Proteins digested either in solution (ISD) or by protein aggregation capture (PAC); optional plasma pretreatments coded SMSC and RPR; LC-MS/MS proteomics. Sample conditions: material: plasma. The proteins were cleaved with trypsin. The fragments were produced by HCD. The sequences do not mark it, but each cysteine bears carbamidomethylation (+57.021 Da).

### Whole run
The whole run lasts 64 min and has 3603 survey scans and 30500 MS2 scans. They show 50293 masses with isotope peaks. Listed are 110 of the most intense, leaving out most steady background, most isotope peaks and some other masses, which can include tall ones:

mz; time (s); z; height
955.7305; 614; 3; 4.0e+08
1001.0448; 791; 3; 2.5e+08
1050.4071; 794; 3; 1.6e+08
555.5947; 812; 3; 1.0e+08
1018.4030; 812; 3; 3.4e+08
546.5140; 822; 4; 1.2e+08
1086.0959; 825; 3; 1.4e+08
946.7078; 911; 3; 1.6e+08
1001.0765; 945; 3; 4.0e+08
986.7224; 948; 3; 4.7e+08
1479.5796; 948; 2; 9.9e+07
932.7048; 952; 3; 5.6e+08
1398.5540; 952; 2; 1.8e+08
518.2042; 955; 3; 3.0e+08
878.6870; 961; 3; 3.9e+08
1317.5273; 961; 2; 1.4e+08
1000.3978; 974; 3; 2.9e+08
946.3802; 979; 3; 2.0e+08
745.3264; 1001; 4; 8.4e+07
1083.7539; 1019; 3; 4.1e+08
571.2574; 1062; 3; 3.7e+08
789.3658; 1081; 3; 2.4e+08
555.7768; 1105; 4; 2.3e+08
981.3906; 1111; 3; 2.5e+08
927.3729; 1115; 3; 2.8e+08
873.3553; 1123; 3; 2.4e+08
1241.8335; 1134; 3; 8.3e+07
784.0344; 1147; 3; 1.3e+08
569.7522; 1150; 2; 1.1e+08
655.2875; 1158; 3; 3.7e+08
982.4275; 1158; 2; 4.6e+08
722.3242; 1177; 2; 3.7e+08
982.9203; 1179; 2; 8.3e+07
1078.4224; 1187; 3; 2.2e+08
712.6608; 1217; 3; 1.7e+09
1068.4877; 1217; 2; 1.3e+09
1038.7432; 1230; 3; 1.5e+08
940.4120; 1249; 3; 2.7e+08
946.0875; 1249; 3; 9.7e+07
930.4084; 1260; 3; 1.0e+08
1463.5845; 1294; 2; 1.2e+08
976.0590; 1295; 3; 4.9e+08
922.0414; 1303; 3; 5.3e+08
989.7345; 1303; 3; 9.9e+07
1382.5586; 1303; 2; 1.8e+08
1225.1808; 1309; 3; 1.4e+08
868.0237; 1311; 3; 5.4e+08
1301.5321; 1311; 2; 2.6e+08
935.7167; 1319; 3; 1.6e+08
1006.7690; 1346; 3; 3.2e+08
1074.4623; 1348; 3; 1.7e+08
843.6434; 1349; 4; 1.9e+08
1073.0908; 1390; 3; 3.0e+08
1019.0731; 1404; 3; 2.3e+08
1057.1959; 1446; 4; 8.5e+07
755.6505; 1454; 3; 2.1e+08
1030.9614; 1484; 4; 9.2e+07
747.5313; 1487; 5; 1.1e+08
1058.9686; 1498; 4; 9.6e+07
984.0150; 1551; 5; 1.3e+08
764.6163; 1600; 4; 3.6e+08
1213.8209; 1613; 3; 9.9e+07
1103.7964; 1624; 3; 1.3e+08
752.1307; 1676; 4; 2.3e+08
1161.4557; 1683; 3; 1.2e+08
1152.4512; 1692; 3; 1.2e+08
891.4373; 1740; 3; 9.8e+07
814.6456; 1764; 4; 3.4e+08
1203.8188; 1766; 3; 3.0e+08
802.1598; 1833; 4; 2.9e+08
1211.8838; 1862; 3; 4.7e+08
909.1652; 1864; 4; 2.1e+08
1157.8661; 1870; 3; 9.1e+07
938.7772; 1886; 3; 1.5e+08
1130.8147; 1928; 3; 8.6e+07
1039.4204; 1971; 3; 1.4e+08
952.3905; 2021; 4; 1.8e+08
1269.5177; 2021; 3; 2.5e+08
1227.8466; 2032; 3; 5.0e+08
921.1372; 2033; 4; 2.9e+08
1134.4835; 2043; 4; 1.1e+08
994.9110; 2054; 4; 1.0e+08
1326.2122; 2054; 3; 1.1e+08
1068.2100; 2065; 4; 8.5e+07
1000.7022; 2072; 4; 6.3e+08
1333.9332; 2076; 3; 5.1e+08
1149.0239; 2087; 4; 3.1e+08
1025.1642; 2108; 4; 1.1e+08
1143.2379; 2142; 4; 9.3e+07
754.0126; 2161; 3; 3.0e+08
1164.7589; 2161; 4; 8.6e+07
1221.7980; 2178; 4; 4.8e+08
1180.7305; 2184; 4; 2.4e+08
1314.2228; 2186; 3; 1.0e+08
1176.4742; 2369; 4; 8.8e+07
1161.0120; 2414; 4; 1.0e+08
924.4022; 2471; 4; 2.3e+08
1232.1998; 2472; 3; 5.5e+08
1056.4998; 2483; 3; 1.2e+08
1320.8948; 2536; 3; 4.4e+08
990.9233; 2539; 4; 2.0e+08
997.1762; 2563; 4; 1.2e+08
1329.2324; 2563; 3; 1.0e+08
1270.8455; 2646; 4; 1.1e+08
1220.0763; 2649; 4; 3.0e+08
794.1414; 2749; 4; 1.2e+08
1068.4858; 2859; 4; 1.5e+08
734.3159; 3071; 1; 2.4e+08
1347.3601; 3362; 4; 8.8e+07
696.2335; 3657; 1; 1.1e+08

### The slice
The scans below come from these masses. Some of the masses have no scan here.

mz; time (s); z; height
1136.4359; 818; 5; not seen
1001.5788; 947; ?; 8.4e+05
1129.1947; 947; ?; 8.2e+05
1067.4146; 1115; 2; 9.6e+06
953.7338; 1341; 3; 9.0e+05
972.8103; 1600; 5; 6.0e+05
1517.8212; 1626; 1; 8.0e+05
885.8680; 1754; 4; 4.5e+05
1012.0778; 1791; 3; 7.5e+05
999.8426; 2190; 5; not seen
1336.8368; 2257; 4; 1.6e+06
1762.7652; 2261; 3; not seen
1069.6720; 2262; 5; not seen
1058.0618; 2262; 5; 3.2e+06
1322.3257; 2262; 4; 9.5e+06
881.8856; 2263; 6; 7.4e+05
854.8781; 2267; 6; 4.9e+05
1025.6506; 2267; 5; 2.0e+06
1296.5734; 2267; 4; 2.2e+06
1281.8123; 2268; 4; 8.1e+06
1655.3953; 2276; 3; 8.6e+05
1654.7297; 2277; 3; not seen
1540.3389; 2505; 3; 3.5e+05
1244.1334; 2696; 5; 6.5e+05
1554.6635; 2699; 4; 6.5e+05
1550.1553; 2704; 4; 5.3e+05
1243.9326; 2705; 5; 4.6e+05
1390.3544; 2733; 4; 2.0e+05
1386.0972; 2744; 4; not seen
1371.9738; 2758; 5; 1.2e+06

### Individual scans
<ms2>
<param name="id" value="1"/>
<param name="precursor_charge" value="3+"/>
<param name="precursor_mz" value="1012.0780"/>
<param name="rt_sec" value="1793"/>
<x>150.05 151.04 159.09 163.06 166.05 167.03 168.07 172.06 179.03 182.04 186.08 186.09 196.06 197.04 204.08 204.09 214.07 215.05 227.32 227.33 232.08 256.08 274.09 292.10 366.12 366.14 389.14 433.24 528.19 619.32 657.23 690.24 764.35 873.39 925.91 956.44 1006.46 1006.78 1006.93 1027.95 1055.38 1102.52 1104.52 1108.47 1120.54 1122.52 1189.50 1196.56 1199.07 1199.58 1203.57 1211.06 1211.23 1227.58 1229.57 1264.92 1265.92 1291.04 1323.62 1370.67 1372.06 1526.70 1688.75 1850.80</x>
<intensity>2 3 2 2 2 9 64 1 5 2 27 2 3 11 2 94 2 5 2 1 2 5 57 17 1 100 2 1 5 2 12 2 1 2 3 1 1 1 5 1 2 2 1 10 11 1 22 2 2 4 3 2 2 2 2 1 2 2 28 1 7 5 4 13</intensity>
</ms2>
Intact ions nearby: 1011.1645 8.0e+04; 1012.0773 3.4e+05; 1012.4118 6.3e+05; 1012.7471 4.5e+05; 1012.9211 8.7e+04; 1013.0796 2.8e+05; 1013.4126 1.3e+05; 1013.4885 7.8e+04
Candidates:
- WSDIWN[+1913.6770]ATK - 90%
Assigned peaks:
| m/z | ion |
|---|---|
| 366.14 | HexHexNAc |
| 204.09 | HexNAc |
| 168.07 | HexNAc-2H2O |
| 274.09 | NeuAc-H2O |
| 1323.62 | Y1 |
| 186.08 | HexNAc-H2O |
| 292.10 | NeuAc |
| 1850.80 | Y4 |
| 657.23 | HexHexNAcNeuAc |
| 1120.54 | Y0 |
| 1006.93 | Y5++ |
| 1526.70 | Y2 |
| 528.19 | Hex2HexNAc |
| 1688.75 | Y3 |
| 925.91 | Y4++ |
| 159.09 | imm W |
| 389.14 | b3 |
| 186.09 | internal-NA |
| 873.39 | b7 |
| 619.32 | y5 |
| 956.44 | b8-H2O |
| 433.24 | y4 |

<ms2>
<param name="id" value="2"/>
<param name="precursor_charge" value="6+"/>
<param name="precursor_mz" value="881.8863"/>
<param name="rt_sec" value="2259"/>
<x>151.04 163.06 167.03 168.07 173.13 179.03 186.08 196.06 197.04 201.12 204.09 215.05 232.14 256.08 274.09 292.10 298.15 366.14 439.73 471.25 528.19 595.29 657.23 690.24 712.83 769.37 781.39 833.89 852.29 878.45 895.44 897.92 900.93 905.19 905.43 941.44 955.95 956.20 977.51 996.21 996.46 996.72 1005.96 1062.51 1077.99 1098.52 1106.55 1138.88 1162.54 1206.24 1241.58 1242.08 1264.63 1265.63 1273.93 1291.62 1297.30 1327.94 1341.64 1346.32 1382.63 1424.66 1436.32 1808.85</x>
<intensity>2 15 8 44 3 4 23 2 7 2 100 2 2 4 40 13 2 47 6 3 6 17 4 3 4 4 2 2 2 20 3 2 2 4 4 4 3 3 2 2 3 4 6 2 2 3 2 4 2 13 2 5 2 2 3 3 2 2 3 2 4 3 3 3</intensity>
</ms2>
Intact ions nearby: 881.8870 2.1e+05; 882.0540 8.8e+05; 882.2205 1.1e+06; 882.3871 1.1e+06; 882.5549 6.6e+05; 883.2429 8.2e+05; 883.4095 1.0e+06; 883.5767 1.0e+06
Candidates:
- SLGNVNFTVSAEALESQELCGTEVPSVPEHGR carrying about 1873 Da of N-glycan of unsettled composition - 90%
Assigned peaks:
| m/z | ion |
|---|---|
| 204.09 | HexNAc |
| 366.14 | HexHexNAc |
| 168.07 | HexNAc-2H2O |
| 274.09 | NeuAc-H2O |
| 186.08 | HexNAc-H2O |
| 878.45 | y8 |
| 595.29 | y5 |
| 292.10 | NeuAc |
| 1206.24 | Y1+++ |
| 439.73 | y8++ |
| 528.19 | Hex2HexNAc |
| 1005.96 | y18++ |
| 1242.08 | y23++ isotope |
| 657.23 | HexHexNAcNeuAc |
| 712.83 | y13++ |
| 769.37 | y14++ |
| 996.72 | Y3++++ 2nd isotope |
| 941.44 | y17++ |
| 1424.66 | y13 |
| 1808.85 | Y1++ |
| 996.46 | Y3++++ isotope |
| 1341.64 | y25++ |
| 471.25 | b5 |
| 173.13 | a2 |
| 1273.93 | Y2+++ |
| 1106.55 | y10 |
| 298.15 | y5++ |
| 1265.63 | y12 isotope |
| 977.51 | y9 |
| 1241.58 | y23++ |
| 1264.63 | y12 |
| 1327.94 | Y3+++ |
| 897.92 | y16++ |
| 1162.54 | y21++ |
| 996.21 | Y3++++ |
| 1062.51 | y19++ |
| 232.14 | y2 |
| 201.12 | b2 |
| 781.39 | y7 |
| 833.89 | y15++ |

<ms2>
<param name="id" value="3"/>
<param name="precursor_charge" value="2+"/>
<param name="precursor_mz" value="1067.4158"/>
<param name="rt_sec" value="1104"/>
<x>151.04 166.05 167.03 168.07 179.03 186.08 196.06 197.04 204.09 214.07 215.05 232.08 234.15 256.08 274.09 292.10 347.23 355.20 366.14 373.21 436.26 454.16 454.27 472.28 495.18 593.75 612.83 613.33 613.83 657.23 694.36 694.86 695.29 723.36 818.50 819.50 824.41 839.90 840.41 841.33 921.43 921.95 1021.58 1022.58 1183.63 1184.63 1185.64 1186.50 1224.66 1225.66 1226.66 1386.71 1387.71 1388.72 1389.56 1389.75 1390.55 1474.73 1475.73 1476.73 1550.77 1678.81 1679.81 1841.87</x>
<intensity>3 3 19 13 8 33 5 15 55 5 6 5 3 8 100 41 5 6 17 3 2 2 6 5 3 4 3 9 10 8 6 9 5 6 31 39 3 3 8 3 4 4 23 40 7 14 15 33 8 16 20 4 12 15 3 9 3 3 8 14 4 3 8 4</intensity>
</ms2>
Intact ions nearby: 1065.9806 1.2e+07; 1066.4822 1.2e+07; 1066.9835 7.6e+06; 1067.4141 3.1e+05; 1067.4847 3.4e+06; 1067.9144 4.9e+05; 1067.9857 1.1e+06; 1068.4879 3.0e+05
Candidates: not identified

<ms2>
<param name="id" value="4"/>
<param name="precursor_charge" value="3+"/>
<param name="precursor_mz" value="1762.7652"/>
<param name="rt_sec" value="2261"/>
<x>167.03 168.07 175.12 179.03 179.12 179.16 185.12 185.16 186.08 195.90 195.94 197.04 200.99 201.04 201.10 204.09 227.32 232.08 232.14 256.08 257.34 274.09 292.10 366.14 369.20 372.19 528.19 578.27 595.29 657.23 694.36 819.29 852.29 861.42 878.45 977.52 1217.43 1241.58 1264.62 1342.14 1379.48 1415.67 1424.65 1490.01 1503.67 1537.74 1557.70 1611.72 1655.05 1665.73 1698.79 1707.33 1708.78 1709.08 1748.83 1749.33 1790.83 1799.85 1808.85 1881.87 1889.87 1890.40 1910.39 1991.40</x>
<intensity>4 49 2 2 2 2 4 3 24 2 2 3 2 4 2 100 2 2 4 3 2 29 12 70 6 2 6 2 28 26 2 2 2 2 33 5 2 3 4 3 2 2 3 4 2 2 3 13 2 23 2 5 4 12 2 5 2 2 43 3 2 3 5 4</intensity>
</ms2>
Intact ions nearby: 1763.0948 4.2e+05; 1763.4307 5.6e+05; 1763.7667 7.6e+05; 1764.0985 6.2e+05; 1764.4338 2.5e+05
Candidates:
- SLGNVNFTVSAEALESQELCGTEVPSVPEHGR, glycosylated (about 1873 Da of glycan, composition uncertain) - 90%
Assigned peaks:
| m/z | ion |
|---|---|
| 204.09 | HexNAc |
| 366.14 | HexHexNAc |
| 168.07 | HexNAc-2H2O |
| 1808.85 | Y1++ |
| 878.45 | y8 |
| 274.09 | NeuAc-H2O |
| 595.29 | y5 |
| 657.23 | HexHexNAcNeuAc |
| 186.08 | HexNAc-H2O |
| 292.10 | NeuAc |
| 369.20 | y3 |
| 528.19 | Hex2HexNAc |
| 1910.39 | Y2++ |
| 977.52 | y9 |
| 232.14 | y2 |
| 1264.62 | y12 |
| 1991.40 | Y3++ |
| 1881.87 | y17 |
| 1241.58 | y23++ |
| 1424.65 | y13 |
| 578.27 | y5-NH3 |
| 1537.74 | y14 |
| 694.36 | y6 |
| 175.12 | y1 |
| 372.19 | b4 |
| 861.42 | y8-NH3 |

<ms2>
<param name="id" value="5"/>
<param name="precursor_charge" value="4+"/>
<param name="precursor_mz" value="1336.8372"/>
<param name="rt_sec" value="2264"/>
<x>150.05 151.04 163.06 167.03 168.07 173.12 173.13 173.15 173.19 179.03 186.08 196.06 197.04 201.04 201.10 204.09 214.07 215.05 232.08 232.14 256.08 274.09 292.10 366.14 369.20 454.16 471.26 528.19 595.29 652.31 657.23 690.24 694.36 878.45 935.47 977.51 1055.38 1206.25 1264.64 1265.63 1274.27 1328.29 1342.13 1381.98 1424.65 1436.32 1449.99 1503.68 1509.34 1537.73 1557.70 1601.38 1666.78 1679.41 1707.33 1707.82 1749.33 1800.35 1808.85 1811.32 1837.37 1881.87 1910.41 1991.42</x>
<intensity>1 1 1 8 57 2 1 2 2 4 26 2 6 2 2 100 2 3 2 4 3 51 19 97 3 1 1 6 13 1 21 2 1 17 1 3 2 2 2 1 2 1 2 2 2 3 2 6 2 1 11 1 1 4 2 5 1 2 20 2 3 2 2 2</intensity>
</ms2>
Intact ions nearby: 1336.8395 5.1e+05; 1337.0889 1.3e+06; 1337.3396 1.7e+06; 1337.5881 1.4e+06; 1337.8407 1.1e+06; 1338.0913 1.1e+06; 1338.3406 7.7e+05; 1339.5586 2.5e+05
Candidates:
- SLGNVNFTVSAEALESQELCGTEVPSVPEHGR plus an N-glycan near 1931 Da; its composition is open - 90%
Assigned peaks:
| m/z | ion |
|---|---|
| 204.09 | HexNAc |
| 366.14 | HexHexNAc |
| 168.07 | HexNAc-2H2O |
| 186.08 | HexNAc-H2O |
| 1808.85 | Y1++ |
| 878.45 | y8 |
| 595.29 | y5 |
| 528.19 | Hex2HexNAc |
| 232.14 | y2 |
| 977.51 | y9 |
| 369.20 | y3 |
| 1206.25 | Y1+++ |
| 1424.65 | y13 |
| 1991.42 | Y3++ |
| 1381.98 | Y4+++ |
| 1881.87 | y17 |
| 1910.41 | Y2++ |
| 471.26 | b5 |
| 173.13 | a2 |
| 1666.78 | y15 |
| 694.36 | y6 |
| 1537.73 | y14 |

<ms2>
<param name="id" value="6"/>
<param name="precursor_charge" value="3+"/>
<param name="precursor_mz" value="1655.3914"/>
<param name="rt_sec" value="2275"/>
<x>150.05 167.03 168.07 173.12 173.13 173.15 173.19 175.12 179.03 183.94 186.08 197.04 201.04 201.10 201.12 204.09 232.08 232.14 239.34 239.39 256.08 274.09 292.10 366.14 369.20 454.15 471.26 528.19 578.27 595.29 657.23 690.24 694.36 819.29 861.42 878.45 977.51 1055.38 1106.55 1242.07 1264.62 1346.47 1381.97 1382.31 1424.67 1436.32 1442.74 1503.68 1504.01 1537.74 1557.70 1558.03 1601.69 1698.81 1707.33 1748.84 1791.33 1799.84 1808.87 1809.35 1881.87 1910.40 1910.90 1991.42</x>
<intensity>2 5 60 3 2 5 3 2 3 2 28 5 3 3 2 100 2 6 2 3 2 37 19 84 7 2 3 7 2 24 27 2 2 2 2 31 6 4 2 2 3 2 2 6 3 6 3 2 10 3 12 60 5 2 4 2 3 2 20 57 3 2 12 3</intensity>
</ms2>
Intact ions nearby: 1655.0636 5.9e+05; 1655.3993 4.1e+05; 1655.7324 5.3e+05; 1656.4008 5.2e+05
Candidates:
- SLGNVNFTVSAEALESQELCGTEVPSVPEHGR with an N-glycan of about 1550 Da, composition not settled, taking the precursor as the M+1 isotope peak - 90%
Assigned peaks:
| m/z | ion |
|---|---|
| 204.09 | HexNAc |
| 366.14 | HexHexNAc |
| 168.07 | HexNAc-2H2O |
| 878.45 | y8 |
| 186.08 | HexNAc-H2O |
| 595.29 | y5 |
| 1808.87 | Y1++ |
| 528.19 | Hex2HexNAc |
| 369.20 | y3 |
| 977.51 | y9 |
| 1382.31 | Y4+++ isotope |
| 232.14 | y2 |
| 1424.67 | y13 |
| 1264.62 | y12 |
| 1537.74 | y14 |
| 471.26 | b5 |
| 1991.42 | Y3++ |
| 1881.87 | y17 |
| 861.42 | y8-NH3 |
| 578.27 | y5-NH3 |
| 694.36 | y6 |
| 1910.40 | Y2++ |
| 175.12 | y1 |
| 173.13 | a2 |
| 1381.97 | Y4+++ |
| 201.12 | b2 |
| 1106.55 | y10 |

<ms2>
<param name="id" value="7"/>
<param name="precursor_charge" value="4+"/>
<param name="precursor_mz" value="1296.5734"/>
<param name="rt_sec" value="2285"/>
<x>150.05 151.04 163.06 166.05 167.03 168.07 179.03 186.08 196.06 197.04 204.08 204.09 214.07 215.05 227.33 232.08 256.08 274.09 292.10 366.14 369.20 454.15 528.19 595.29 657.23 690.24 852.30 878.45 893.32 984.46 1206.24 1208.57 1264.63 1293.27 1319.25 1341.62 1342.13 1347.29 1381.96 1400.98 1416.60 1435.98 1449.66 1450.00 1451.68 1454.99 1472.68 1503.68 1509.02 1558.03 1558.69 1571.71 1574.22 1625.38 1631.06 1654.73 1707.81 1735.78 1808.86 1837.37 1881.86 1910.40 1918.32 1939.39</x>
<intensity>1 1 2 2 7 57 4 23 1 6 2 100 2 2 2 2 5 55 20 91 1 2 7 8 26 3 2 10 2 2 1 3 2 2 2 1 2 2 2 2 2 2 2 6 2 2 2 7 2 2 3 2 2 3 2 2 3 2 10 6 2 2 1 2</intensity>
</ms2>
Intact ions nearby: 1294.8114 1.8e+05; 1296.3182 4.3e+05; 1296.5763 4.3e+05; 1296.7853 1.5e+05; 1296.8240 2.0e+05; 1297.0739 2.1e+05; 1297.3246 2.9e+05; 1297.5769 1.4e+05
Candidates: unidentified

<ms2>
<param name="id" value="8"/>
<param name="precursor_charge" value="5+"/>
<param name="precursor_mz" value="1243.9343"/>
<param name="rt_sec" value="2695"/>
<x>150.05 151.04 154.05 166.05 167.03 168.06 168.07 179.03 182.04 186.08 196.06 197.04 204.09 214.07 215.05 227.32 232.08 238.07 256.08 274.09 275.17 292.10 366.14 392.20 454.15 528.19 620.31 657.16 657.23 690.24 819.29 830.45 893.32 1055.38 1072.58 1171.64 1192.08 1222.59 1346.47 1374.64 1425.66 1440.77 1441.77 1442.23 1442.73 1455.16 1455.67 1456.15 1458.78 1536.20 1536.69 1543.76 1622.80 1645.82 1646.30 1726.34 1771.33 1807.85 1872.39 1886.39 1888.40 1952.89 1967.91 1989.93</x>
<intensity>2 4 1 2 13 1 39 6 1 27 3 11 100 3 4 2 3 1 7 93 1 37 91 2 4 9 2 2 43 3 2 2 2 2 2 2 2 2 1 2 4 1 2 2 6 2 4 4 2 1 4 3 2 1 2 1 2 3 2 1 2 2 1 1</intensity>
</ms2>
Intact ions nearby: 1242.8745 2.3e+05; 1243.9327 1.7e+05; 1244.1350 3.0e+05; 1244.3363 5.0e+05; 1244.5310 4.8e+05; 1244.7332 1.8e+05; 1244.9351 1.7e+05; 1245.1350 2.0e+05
Candidates:
- MLFVEPILEVSSLPTTNSTTNSATK with an N-glycan of about 3535 Da, composition not settled - 90%
Assigned peaks:
| m/z | ion |
|---|---|
| 204.09 | HexNAc |
| 274.09 | NeuAc-H2O |
| 366.14 | HexHexNAc |
| 657.23 | HexHexNAcNeuAc |
| 168.07 | HexNAc-2H2O |
| 292.10 | NeuAc |
| 186.08 | HexNAc-H2O |
| 528.19 | Hex2HexNAc |
| 1442.73 | Y1++ isotope |
| 1543.76 | Y2++ |
| 1442.23 | Y1++ |
| 392.20 | b3 |
| 1171.64 | b10 |
| 620.31 | b5 |
| 1222.59 | y12 |
| 1458.78 | b13 |
| 1441.77 | b13-H2O isotope |
| 830.45 | b7 |
| 1072.58 | b9 |
| 1440.77 | b13-H2O |

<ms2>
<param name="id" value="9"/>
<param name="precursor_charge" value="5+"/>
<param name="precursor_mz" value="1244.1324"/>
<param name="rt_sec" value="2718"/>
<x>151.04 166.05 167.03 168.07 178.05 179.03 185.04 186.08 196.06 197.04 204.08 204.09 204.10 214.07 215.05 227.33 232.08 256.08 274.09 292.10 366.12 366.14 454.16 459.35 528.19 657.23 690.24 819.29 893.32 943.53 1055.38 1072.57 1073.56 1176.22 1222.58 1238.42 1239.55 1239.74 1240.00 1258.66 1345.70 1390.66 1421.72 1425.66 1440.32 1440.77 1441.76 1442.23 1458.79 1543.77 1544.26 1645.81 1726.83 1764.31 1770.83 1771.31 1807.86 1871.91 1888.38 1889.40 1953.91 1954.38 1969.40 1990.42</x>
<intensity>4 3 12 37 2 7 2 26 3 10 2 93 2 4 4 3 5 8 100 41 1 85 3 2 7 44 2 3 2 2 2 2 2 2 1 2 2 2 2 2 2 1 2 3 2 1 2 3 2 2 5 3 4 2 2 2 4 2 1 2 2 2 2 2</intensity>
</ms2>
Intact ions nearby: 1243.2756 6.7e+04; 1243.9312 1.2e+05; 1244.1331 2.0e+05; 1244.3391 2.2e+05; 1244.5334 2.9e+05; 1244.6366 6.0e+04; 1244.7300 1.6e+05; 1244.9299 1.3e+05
Candidates:
- MLFVEPILEVSSLPTTNSTTNSATK plus an N-glycan near 3535 Da; its composition is open, taking the precursor as the M+1 isotope peak - 90%
Assigned peaks:
| m/z | ion |
|---|---|
| 274.09 | NeuAc-H2O |
| 204.09 | HexNAc |
| 366.14 | HexHexNAc |
| 657.23 | HexHexNAcNeuAc |
| 292.10 | NeuAc |
| 168.07 | HexNAc-2H2O |
| 186.08 | HexNAc-H2O |
| 528.19 | Hex2HexNAc |
| 1544.26 | Y2++ isotope |
| 1442.23 | Y1++ |
| 1072.57 | b9 |
| 1458.79 | b13 |
| 1258.66 | b11 |
| 943.53 | b8 |
| 1543.77 | Y2++ |
| 1345.70 | b12 |
| 1222.58 | y12 |
| 1440.77 | b13-H2O |

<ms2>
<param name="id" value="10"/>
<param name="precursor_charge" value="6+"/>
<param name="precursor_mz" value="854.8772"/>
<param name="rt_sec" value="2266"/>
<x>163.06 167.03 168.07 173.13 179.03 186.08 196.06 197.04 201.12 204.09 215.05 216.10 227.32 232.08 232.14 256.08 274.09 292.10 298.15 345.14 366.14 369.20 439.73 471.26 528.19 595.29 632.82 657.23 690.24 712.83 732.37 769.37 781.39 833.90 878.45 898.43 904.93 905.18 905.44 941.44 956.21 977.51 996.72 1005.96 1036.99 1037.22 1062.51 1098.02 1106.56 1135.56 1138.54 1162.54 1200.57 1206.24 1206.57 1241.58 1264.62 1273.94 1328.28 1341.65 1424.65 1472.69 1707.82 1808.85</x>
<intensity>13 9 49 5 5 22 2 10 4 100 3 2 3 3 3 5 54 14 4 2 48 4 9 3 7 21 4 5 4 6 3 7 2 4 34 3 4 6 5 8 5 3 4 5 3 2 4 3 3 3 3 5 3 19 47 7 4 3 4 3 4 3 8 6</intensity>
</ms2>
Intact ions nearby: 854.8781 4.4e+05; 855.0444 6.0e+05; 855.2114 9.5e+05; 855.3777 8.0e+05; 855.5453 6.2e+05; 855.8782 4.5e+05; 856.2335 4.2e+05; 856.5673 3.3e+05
Candidates:
- SLGNVNFTVSAEALESQELCGTEVPSVPEHGR, glycosylated (about 1711 Da of glycan, composition uncertain) - 90%
Assigned peaks:
| m/z | ion |
|---|---|
| 204.09 | HexNAc |
| 274.09 | NeuAc-H2O |
| 168.07 | HexNAc-2H2O |
| 366.14 | HexHexNAc |
| 1206.57 | Y1+++ isotope |
| 878.45 | y8 |
| 186.08 | HexNAc-H2O |
| 595.29 | y5 |
| 1206.24 | Y1+++ |
| 292.10 | NeuAc |
| 439.73 | y8++ |
| 941.44 | y17++ |
| 1241.58 | y23++ |
| 528.19 | Hex2HexNAc |
| 769.37 | y14++ |
| 712.83 | y13++ |
| 905.18 | Y1++++ isotope |
| 1808.85 | Y1++ |
| 657.23 | HexHexNAcNeuAc |
| 905.44 | Y1++++ 2nd isotope |
| 1005.96 | y18++ |
| 1162.54 | y21++ |
| 173.13 | a2 |
| 1424.65 | y13 |
| 833.90 | y15++ |
| 1062.51 | y19++ |
| 1264.62 | y12 |
| 904.93 | Y1++++ |
| 632.82 | y12++ |
| 369.20 | y3 |
| 298.15 | y5++ |
| 201.12 | b2 |
| 1138.54 | Y0+++ |
| 1098.02 | y20++ |
| 232.14 | y2 |
| 1106.56 | y10 |
| 471.26 | b5 |
| 977.51 | y9 |
| 1341.65 | y25++ |
| 1273.94 | Y2+++ |
| 732.37 | b7 |
| 216.10 | internal-SQ |
| 345.14 | internal-ESQ |
| 781.39 | y7 |

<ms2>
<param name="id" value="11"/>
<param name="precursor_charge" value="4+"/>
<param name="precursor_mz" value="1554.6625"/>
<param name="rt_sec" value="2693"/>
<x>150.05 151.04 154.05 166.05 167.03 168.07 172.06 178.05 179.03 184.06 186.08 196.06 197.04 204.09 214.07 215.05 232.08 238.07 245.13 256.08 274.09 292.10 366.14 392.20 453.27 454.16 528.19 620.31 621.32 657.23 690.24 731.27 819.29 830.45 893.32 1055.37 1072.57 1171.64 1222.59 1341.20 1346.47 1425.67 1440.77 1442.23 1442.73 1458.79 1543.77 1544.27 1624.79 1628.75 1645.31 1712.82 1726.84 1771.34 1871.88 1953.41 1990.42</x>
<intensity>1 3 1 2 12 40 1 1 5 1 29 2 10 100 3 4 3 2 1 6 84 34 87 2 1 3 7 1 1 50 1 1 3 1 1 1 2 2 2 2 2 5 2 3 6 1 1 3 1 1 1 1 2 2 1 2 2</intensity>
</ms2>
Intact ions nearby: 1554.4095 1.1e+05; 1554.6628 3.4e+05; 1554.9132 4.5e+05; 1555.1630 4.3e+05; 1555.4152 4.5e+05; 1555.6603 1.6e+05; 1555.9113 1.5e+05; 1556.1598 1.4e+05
Candidates:
- MLFVEPILEVSSLPTTNSTTNSATK carrying about 3535 Da of N-glycan of unsettled composition - 90%
Assigned peaks:
| m/z | ion |
|---|---|
| 204.09 | HexNAc |
| 366.14 | HexHexNAc |
| 274.09 | NeuAc-H2O |
| 657.23 | HexHexNAcNeuAc |
| 168.07 | HexNAc-2H2O |
| 292.10 | NeuAc |
| 186.08 | HexNAc-H2O |
| 528.19 | Hex2HexNAc |
| 1442.73 | Y1++ isotope |
| 1544.27 | Y2++ isotope |
| 1442.23 | Y1++ |
| 392.20 | b3 |
| 1171.64 | b10 |
| 1440.77 | b13-H2O |
| 1072.57 | b9 |
| 1222.59 | y12 |
| 1458.79 | b13 |
| 453.27 | internal-EPIL |
| 245.13 | b2 |
| 1543.77 | Y2++ |
| 830.45 | b7 |
| 621.32 | y6 |
| 1624.79 | Y3++ |
| 620.31 | b5 |

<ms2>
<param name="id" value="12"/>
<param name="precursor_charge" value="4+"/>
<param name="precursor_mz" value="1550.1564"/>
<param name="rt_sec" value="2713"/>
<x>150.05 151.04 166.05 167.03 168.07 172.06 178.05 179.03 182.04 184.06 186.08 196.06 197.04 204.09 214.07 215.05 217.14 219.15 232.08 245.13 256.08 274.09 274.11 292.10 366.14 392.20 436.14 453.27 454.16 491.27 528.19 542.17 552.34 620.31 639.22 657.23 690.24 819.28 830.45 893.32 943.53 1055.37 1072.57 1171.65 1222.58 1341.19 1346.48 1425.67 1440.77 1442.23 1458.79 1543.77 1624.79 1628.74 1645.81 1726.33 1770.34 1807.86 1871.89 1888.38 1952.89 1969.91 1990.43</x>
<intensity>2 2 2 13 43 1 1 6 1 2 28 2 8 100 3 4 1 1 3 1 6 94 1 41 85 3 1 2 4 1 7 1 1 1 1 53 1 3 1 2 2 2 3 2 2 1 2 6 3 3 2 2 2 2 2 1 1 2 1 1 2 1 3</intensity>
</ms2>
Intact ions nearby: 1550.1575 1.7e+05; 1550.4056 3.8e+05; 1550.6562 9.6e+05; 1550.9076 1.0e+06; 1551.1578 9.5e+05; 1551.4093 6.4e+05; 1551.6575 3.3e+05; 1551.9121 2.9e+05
Candidates:
- MLFVEPILEVSSLPTTN[+3517.2277]STTNSATK - 90%
Assigned peaks:
| m/z | ion |
|---|---|
| 204.09 | HexNAc |
| 274.09 | NeuAc-H2O |
| 366.14 | HexHexNAc |
| 657.23 | HexHexNAcNeuAc |
| 168.07 | HexNAc-2H2O |
| 292.10 | NeuAc |
| 186.08 | HexNAc-H2O |
| 528.19 | Hex2HexNAc |
| 1442.23 | Y1++ |
| 1072.57 | b9 |
| 1440.77 | b13-H2O |
| 392.20 | b3 |
| 1222.58 | y12 |
| 1171.65 | b10 |
| 1458.79 | b13 |
| 453.27 | internal-EPIL |
| 1543.77 | Y2++ |
| 943.53 | b8 |
| 1624.79 | Y3++ |
| 620.31 | b5 |
| 830.45 | b7 |
| 491.27 | b4 |
| 217.14 | a2 |
| 245.13 | b2 |
| 552.34 | internal-PILEV |

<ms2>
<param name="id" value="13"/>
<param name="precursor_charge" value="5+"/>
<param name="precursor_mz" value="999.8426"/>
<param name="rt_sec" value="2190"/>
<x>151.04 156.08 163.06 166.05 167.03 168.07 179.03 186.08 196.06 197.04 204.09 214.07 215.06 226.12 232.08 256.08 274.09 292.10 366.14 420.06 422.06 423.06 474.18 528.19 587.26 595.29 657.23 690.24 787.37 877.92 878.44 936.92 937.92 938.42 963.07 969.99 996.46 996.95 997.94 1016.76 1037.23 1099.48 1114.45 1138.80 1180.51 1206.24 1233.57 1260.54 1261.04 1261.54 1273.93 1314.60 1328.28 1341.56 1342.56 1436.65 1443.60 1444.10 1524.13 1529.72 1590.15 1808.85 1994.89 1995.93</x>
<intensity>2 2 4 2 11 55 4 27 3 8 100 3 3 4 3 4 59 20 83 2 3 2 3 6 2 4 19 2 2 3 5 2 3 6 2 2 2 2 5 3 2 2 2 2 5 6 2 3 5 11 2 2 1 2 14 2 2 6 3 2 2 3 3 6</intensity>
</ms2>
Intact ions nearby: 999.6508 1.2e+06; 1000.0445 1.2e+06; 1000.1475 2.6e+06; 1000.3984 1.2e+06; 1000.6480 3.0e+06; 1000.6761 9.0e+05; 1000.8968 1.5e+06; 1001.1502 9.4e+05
Candidates: unknown

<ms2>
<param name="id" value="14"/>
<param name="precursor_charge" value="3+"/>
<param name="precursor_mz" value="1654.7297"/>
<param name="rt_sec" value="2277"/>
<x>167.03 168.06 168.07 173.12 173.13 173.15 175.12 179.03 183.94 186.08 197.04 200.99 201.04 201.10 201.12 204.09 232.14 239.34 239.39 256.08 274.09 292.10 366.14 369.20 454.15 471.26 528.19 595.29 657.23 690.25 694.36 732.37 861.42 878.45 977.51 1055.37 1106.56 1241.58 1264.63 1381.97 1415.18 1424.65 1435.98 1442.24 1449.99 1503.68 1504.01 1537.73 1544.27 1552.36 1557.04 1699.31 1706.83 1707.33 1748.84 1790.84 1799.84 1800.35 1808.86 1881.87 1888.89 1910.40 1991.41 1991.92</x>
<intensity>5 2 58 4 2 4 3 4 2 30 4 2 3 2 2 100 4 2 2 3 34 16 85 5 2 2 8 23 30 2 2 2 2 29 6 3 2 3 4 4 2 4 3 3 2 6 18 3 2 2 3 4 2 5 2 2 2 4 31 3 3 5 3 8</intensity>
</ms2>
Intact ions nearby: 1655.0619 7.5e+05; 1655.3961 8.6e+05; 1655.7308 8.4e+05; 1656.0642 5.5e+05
Candidates:
- SLGNVNFTVSAEALESQELCGTEVPSVPEHGR with an N-glycan of about 1549 Da, composition not settled - 90%
Assigned peaks:
| m/z | ion |
|---|---|
| 204.09 | HexNAc |
| 366.14 | HexHexNAc |
| 168.07 | HexNAc-2H2O |
| 274.09 | NeuAc-H2O |
| 1808.86 | Y1++ |
| 657.23 | HexHexNAcNeuAc |
| 186.08 | HexNAc-H2O |
| 878.45 | y8 |
| 595.29 | y5 |
| 292.10 | NeuAc |
| 1991.92 | Y3++ isotope |
| 528.19 | Hex2HexNAc |
| 977.51 | y9 |
| 369.20 | y3 |
| 1707.33 | Y0++ |
| 1910.40 | Y2++ |
| 1264.63 | y12 |
| 1381.97 | Y4+++ |
| 232.14 | y2 |
| 1424.65 | y13 |
| 1881.87 | y17 |
| 175.12 | y1 |
| 1241.58 | y23++ |
| 1435.98 | Y5+++ |
| 1991.41 | Y3++ |
| 1537.73 | y14 |
| 694.36 | y6 |
| 861.42 | y8-NH3 |
| 173.13 | a2 |
| 1106.56 | y10 |
| 201.12 | b2 |
| 471.26 | b5 |
| 732.37 | b7 |

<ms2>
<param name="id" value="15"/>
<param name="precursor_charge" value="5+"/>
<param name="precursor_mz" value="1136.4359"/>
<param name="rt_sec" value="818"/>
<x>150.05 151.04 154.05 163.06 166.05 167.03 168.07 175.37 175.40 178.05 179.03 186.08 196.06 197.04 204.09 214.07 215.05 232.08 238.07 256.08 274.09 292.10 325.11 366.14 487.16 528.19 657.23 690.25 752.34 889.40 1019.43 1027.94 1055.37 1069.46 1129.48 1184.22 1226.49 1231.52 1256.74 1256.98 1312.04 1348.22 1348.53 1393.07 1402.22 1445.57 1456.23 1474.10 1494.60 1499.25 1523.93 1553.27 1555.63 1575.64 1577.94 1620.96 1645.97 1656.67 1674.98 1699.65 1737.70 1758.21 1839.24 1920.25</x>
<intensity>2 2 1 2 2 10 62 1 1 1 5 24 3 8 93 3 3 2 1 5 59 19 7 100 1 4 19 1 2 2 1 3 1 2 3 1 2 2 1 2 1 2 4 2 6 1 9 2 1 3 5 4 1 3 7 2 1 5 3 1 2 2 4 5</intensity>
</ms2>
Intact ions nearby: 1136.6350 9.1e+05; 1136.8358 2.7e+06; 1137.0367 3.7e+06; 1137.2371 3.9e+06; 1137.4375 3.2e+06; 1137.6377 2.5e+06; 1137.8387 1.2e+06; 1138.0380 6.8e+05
Candidates: unknown

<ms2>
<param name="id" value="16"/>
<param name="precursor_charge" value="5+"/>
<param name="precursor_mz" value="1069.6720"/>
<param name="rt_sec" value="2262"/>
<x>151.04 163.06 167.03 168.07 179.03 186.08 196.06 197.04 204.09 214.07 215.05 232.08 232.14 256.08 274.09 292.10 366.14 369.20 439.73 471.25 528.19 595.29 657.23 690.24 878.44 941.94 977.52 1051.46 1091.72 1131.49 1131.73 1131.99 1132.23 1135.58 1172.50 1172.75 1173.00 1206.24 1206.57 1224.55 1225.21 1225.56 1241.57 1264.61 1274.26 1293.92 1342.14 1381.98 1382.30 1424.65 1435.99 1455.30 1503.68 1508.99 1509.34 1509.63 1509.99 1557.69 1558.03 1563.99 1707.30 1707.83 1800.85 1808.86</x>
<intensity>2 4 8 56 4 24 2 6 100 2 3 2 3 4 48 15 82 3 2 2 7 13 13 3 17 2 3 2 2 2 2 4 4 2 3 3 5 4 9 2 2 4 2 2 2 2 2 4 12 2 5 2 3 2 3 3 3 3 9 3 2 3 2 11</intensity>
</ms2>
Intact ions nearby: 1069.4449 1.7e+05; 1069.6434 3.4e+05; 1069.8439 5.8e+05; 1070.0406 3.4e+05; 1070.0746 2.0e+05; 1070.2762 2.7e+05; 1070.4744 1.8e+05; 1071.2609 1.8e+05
Candidates:
- SLGNVNFTVSAEALESQELCGTEVPSVPEHGR carrying about 1931 Da of N-glycan of unsettled composition - 90%
Assigned peaks:
| m/z | ion |
|---|---|
| 204.09 | HexNAc |
| 366.14 | HexHexNAc |
| 168.07 | HexNAc-2H2O |
| 186.08 | HexNAc-H2O |
| 878.44 | y8 |
| 595.29 | y5 |
| 1382.30 | Y4+++ isotope |
| 1808.86 | Y1++ |
| 1206.57 | Y1+++ isotope |
| 528.19 | Hex2HexNAc |
| 1435.99 | Y5+++ |
| 1381.98 | Y4+++ |
| 1206.24 | Y1+++ |
| 232.14 | y2 |
| 977.52 | y9 |
| 369.20 | y3 |
| 1241.57 | y23++ |
| 439.73 | y8++ |
| 1424.65 | y13 |
| 1707.30 | Y0++ |
| 471.25 | b5 |

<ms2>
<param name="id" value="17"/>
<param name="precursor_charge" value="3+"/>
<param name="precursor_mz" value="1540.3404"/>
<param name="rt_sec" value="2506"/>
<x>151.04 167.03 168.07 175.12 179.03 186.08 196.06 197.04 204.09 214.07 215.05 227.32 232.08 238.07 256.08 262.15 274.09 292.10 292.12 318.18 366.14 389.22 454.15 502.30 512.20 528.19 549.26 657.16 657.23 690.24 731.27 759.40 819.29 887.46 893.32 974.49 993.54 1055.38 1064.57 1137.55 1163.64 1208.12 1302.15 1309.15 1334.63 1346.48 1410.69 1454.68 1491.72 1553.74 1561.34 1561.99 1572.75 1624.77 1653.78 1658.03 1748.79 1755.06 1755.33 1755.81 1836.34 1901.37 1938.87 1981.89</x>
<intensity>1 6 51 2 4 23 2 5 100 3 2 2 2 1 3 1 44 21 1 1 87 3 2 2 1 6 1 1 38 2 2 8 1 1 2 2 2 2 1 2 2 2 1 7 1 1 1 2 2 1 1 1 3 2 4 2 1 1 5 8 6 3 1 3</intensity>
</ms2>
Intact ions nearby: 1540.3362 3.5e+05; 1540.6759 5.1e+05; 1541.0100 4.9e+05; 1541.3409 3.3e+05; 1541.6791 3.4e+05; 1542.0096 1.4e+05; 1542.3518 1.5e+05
Candidates:
- GFLALYQTVAVNYSQPISEASR, glycosylated (about 2205 Da of glycan, composition uncertain) - 90%
Assigned peaks:
| m/z | ion |
|---|---|
| 204.09 | HexNAc |
| 366.14 | HexHexNAc |
| 168.07 | HexNAc-2H2O |
| 274.09 | NeuAc-H2O |
| 657.23 | HexHexNAcNeuAc |
| 186.08 | HexNAc-H2O |
| 292.10 | NeuAc |
| 759.40 | y7 |
| 1309.15 | Y1++ |
| 528.19 | Hex2HexNAc |
| 1653.78 | Y5++ |
| 1572.75 | Y4++ |
| 389.22 | b4 |
| 974.49 | y9 |
| 1163.64 | b11 |
| 175.12 | y1 |
| 1137.55 | y10 |
| 1491.72 | Y3++ |
| 993.54 | b9 |
| 502.30 | b5 |
| 318.18 | b3 |
| 262.15 | y2 |
| 887.46 | y8 |
| 549.26 | y5 |
| 1064.57 | b10 |
| 1410.69 | Y2++ |

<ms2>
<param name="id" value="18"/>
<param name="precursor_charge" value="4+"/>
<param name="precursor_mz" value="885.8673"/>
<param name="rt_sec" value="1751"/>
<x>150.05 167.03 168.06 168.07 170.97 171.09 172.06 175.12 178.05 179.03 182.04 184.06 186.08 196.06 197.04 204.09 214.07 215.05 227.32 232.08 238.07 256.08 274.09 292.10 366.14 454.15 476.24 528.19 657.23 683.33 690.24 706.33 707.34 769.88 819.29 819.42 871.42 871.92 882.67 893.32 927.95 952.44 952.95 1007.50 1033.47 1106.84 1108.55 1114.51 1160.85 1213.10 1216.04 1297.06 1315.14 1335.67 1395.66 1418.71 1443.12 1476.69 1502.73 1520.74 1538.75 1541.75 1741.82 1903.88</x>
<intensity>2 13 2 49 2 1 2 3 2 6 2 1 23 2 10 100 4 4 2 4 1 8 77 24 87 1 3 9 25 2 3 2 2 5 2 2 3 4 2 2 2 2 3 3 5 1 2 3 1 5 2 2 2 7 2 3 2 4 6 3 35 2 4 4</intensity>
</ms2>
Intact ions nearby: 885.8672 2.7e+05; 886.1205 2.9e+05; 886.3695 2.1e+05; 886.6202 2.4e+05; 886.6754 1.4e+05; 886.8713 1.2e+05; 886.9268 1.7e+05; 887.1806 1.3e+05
Candidates:
- N[+2204.7724]LTTSLTESVDR - 90%
Assigned peaks:
| m/z | ion |
|---|---|
| 204.09 | HexNAc |
| 366.14 | HexHexNAc |
| 274.09 | NeuAc-H2O |
| 168.07 | HexNAc-2H2O |
| 1538.75 | Y1 |
| 657.23 | HexHexNAcNeuAc |
| 292.10 | NeuAc |
| 186.08 | HexNAc-H2O |
| 528.19 | Hex2HexNAc |
| 1335.67 | Y0 |
| 769.88 | Y1++ |
| 1033.47 | Y4++ |
| 1741.82 | Y2 |
| 871.92 | Y2++ isotope |
| 1903.88 | Y3 |
| 1114.51 | Y5++ |
| 871.42 | Y2++ |
| 175.12 | y1 |
| 952.95 | Y3++ isotope |
| 1007.50 | y9 |
| 476.24 | y4 |
| 1108.55 | y10 |
| 952.44 | Y3++ |
| 706.33 | y6 |
| 819.42 | y7 |

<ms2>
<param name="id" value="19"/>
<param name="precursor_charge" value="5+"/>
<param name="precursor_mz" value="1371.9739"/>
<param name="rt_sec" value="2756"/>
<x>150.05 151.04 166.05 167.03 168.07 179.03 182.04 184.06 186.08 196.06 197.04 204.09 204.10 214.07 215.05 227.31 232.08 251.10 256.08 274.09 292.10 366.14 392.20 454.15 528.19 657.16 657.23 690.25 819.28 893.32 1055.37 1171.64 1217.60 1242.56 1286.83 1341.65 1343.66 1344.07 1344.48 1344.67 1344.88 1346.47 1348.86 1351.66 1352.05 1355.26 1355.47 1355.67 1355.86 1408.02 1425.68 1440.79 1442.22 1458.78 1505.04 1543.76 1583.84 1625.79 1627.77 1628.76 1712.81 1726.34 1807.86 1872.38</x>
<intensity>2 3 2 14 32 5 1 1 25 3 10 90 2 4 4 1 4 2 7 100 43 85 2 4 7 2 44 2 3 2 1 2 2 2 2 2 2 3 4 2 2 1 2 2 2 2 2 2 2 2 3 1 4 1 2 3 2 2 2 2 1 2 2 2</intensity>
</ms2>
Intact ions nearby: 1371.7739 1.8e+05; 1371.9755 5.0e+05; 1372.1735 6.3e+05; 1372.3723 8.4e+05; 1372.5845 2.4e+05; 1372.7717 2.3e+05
Candidates: unassigned

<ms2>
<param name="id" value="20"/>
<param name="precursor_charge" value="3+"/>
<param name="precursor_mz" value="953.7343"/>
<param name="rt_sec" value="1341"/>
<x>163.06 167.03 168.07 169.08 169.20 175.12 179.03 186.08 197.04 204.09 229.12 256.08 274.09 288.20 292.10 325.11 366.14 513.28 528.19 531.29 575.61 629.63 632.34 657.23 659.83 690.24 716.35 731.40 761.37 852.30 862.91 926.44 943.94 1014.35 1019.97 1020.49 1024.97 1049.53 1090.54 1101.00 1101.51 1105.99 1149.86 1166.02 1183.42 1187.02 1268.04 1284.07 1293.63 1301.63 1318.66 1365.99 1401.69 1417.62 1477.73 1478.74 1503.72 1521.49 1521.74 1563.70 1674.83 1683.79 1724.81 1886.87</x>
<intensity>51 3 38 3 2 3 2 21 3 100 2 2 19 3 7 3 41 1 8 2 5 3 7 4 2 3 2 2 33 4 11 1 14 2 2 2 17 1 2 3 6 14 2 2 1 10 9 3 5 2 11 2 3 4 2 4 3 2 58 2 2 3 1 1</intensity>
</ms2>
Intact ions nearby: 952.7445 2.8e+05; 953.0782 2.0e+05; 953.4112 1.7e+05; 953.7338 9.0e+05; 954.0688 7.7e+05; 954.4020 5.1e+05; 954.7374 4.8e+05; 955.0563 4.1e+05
Candidates:
- IDSTGNVTNELR carrying about 1541 Da of N-glycan of unsettled composition - 90%
Assigned peaks:
| m/z | ion |
|---|---|
| 204.09 | HexNAc |
| 1521.74 | Y1 |
| 366.14 | HexHexNAc |
| 168.07 | HexNAc-2H2O |
| 761.37 | Y1++ |
| 186.08 | HexNAc-H2O |
| 1024.97 | Y4++ |
| 943.94 | Y3++ |
| 1105.99 | Y5++ |
| 1318.66 | Y0 |
| 862.91 | Y2++ |
| 528.19 | Hex2HexNAc |
| 632.34 | y5 |
| 575.61 | Y2+++ |
| 175.12 | y1 |
| 629.63 | Y3+++ |
| 288.20 | y2 |
| 659.83 | Y0++ |
| 531.29 | y4 |
| 731.40 | y6 |
| 1090.54 | y10 |
| 229.12 | b2 |
| 1724.81 | Y2 |
| 1886.87 | Y3 |
| 513.28 | y4-H2O |

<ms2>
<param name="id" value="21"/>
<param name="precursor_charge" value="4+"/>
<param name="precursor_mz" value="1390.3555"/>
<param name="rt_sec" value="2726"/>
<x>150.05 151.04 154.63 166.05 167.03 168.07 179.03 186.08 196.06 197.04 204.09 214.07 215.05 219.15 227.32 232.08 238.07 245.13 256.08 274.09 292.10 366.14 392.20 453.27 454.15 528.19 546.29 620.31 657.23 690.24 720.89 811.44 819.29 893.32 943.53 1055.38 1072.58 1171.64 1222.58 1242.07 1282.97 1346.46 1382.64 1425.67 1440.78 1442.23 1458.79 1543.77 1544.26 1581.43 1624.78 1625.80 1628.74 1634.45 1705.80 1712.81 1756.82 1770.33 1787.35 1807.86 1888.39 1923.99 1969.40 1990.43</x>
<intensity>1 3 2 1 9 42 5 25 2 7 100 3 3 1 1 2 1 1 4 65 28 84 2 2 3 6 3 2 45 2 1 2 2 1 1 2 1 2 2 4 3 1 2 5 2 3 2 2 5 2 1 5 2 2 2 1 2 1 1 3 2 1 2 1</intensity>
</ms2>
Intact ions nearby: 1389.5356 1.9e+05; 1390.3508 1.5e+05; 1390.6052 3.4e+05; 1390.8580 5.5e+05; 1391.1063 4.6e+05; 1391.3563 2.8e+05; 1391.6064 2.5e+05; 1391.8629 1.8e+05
Candidates:
- MLFVEPILEVSSLPTTNSTTNSATK carrying about 2878 Da of N-glycan of unsettled composition - 90%
Assigned peaks:
| m/z | ion |
|---|---|
| 204.09 | HexNAc |
| 366.14 | HexHexNAc |
| 274.09 | NeuAc-H2O |
| 657.23 | HexHexNAcNeuAc |
| 168.07 | HexNAc-2H2O |
| 292.10 | NeuAc |
| 186.08 | HexNAc-H2O |
| 528.19 | Hex2HexNAc |
| 1544.26 | Y2++ isotope |
| 1442.23 | Y1++ |
| 392.20 | b3 |
| 1222.58 | y12 |
| 1440.78 | b13-H2O |
| 1171.64 | b10 |
| 1543.77 | Y2++ |
| 620.31 | b5 |
| 1458.79 | b13 |
| 453.27 | internal-EPIL |
| 943.53 | b8 |
| 245.13 | b2 |
| 1072.58 | b9 |
| 1624.78 | Y3++ |

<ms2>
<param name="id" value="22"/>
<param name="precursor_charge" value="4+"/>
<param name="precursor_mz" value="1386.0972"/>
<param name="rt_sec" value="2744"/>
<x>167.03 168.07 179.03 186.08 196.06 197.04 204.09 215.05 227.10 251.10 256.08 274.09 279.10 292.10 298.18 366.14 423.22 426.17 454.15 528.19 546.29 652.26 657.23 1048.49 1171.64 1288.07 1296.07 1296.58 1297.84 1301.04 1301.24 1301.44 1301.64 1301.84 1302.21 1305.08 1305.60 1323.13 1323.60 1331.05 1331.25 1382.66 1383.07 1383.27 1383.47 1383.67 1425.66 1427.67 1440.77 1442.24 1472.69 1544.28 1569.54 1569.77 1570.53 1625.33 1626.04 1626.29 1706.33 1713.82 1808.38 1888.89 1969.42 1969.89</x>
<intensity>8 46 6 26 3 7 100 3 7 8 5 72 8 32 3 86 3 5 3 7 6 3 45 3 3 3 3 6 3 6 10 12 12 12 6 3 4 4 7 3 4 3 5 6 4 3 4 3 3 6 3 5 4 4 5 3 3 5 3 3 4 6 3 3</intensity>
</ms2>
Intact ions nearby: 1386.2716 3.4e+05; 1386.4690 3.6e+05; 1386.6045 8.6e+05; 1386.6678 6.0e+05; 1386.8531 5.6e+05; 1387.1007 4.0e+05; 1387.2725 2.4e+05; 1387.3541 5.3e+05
Candidates: no confident match

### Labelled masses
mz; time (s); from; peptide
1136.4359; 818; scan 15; unknown
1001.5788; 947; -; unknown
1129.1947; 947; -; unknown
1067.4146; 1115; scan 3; unknown
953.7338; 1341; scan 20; IDSTGNVTNELR plus an N-glycan near 1541 Da; its composition is open
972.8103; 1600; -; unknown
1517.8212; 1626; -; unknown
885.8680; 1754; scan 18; N[+2204.7724]LTTSLTESVDR
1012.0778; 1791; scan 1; WSDIWN[+1913.6770]ATK
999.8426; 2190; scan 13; unknown
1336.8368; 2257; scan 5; SLGNVNFTVSAEALESQELCGTEVPSVPEHGR carrying about 1931 Da of N-glycan of unsettled composition
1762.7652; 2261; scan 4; SLGNVNFTVSAEALESQELCGTEVPSVPEHGR carrying about 1873 Da of N-glycan of unsettled composition
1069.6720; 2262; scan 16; SLGNVNFTVSAEALESQELCGTEVPSVPEHGR plus an N-glycan near 1931 Da; its composition is open
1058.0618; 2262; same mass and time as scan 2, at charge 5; SLGNVNFTVSAEALESQELCGTEVPSVPEHGR with an N-glycan of about 1873 Da, composition not settled
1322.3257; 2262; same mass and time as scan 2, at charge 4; SLGNVNFTVSAEALESQELCGTEVPSVPEHGR plus an N-glycan near 1873 Da; its composition is open
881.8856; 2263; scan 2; SLGNVNFTVSAEALESQELCGTEVPSVPEHGR, glycosylated (about 1873 Da of glycan, composition uncertain)
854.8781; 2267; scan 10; SLGNVNFTVSAEALESQELCGTEVPSVPEHGR with an N-glycan of about 1711 Da, composition not settled
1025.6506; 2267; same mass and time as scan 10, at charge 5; SLGNVNFTVSAEALESQELCGTEVPSVPEHGR with an N-glycan of about 1711 Da, composition not settled
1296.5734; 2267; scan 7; unknown
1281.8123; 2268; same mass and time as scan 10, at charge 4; SLGNVNFTVSAEALESQELCGTEVPSVPEHGR carrying about 1711 Da of N-glycan of unsettled composition
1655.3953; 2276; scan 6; SLGNVNFTVSAEALESQELCGTEVPSVPEHGR carrying about 1550 Da of N-glycan of unsettled composition, taking the precursor as the M+1 isotope peak
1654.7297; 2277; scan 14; SLGNVNFTVSAEALESQELCGTEVPSVPEHGR plus an N-glycan near 1549 Da; its composition is open
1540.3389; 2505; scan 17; GFLALYQTVAVNYSQPISEASR carrying about 2205 Da of N-glycan of unsettled composition
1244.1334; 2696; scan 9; MLFVEPILEVSSLPTTNSTTNSATK, glycosylated (about 3535 Da of glycan, composition uncertain), taking the precursor as the M+1 isotope peak
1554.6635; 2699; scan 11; MLFVEPILEVSSLPTTNSTTNSATK plus an N-glycan near 3535 Da; its composition is open
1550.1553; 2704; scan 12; MLFVEPILEVSSLPTTN[+3517.2277]STTNSATK
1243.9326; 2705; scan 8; MLFVEPILEVSSLPTTNSTTNSATK carrying about 3535 Da of N-glycan of unsettled composition
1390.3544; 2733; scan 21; MLFVEPILEVSSLPTTNSTTNSATK carrying about 2878 Da of N-glycan of unsettled composition
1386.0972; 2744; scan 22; unknown
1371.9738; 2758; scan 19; unknown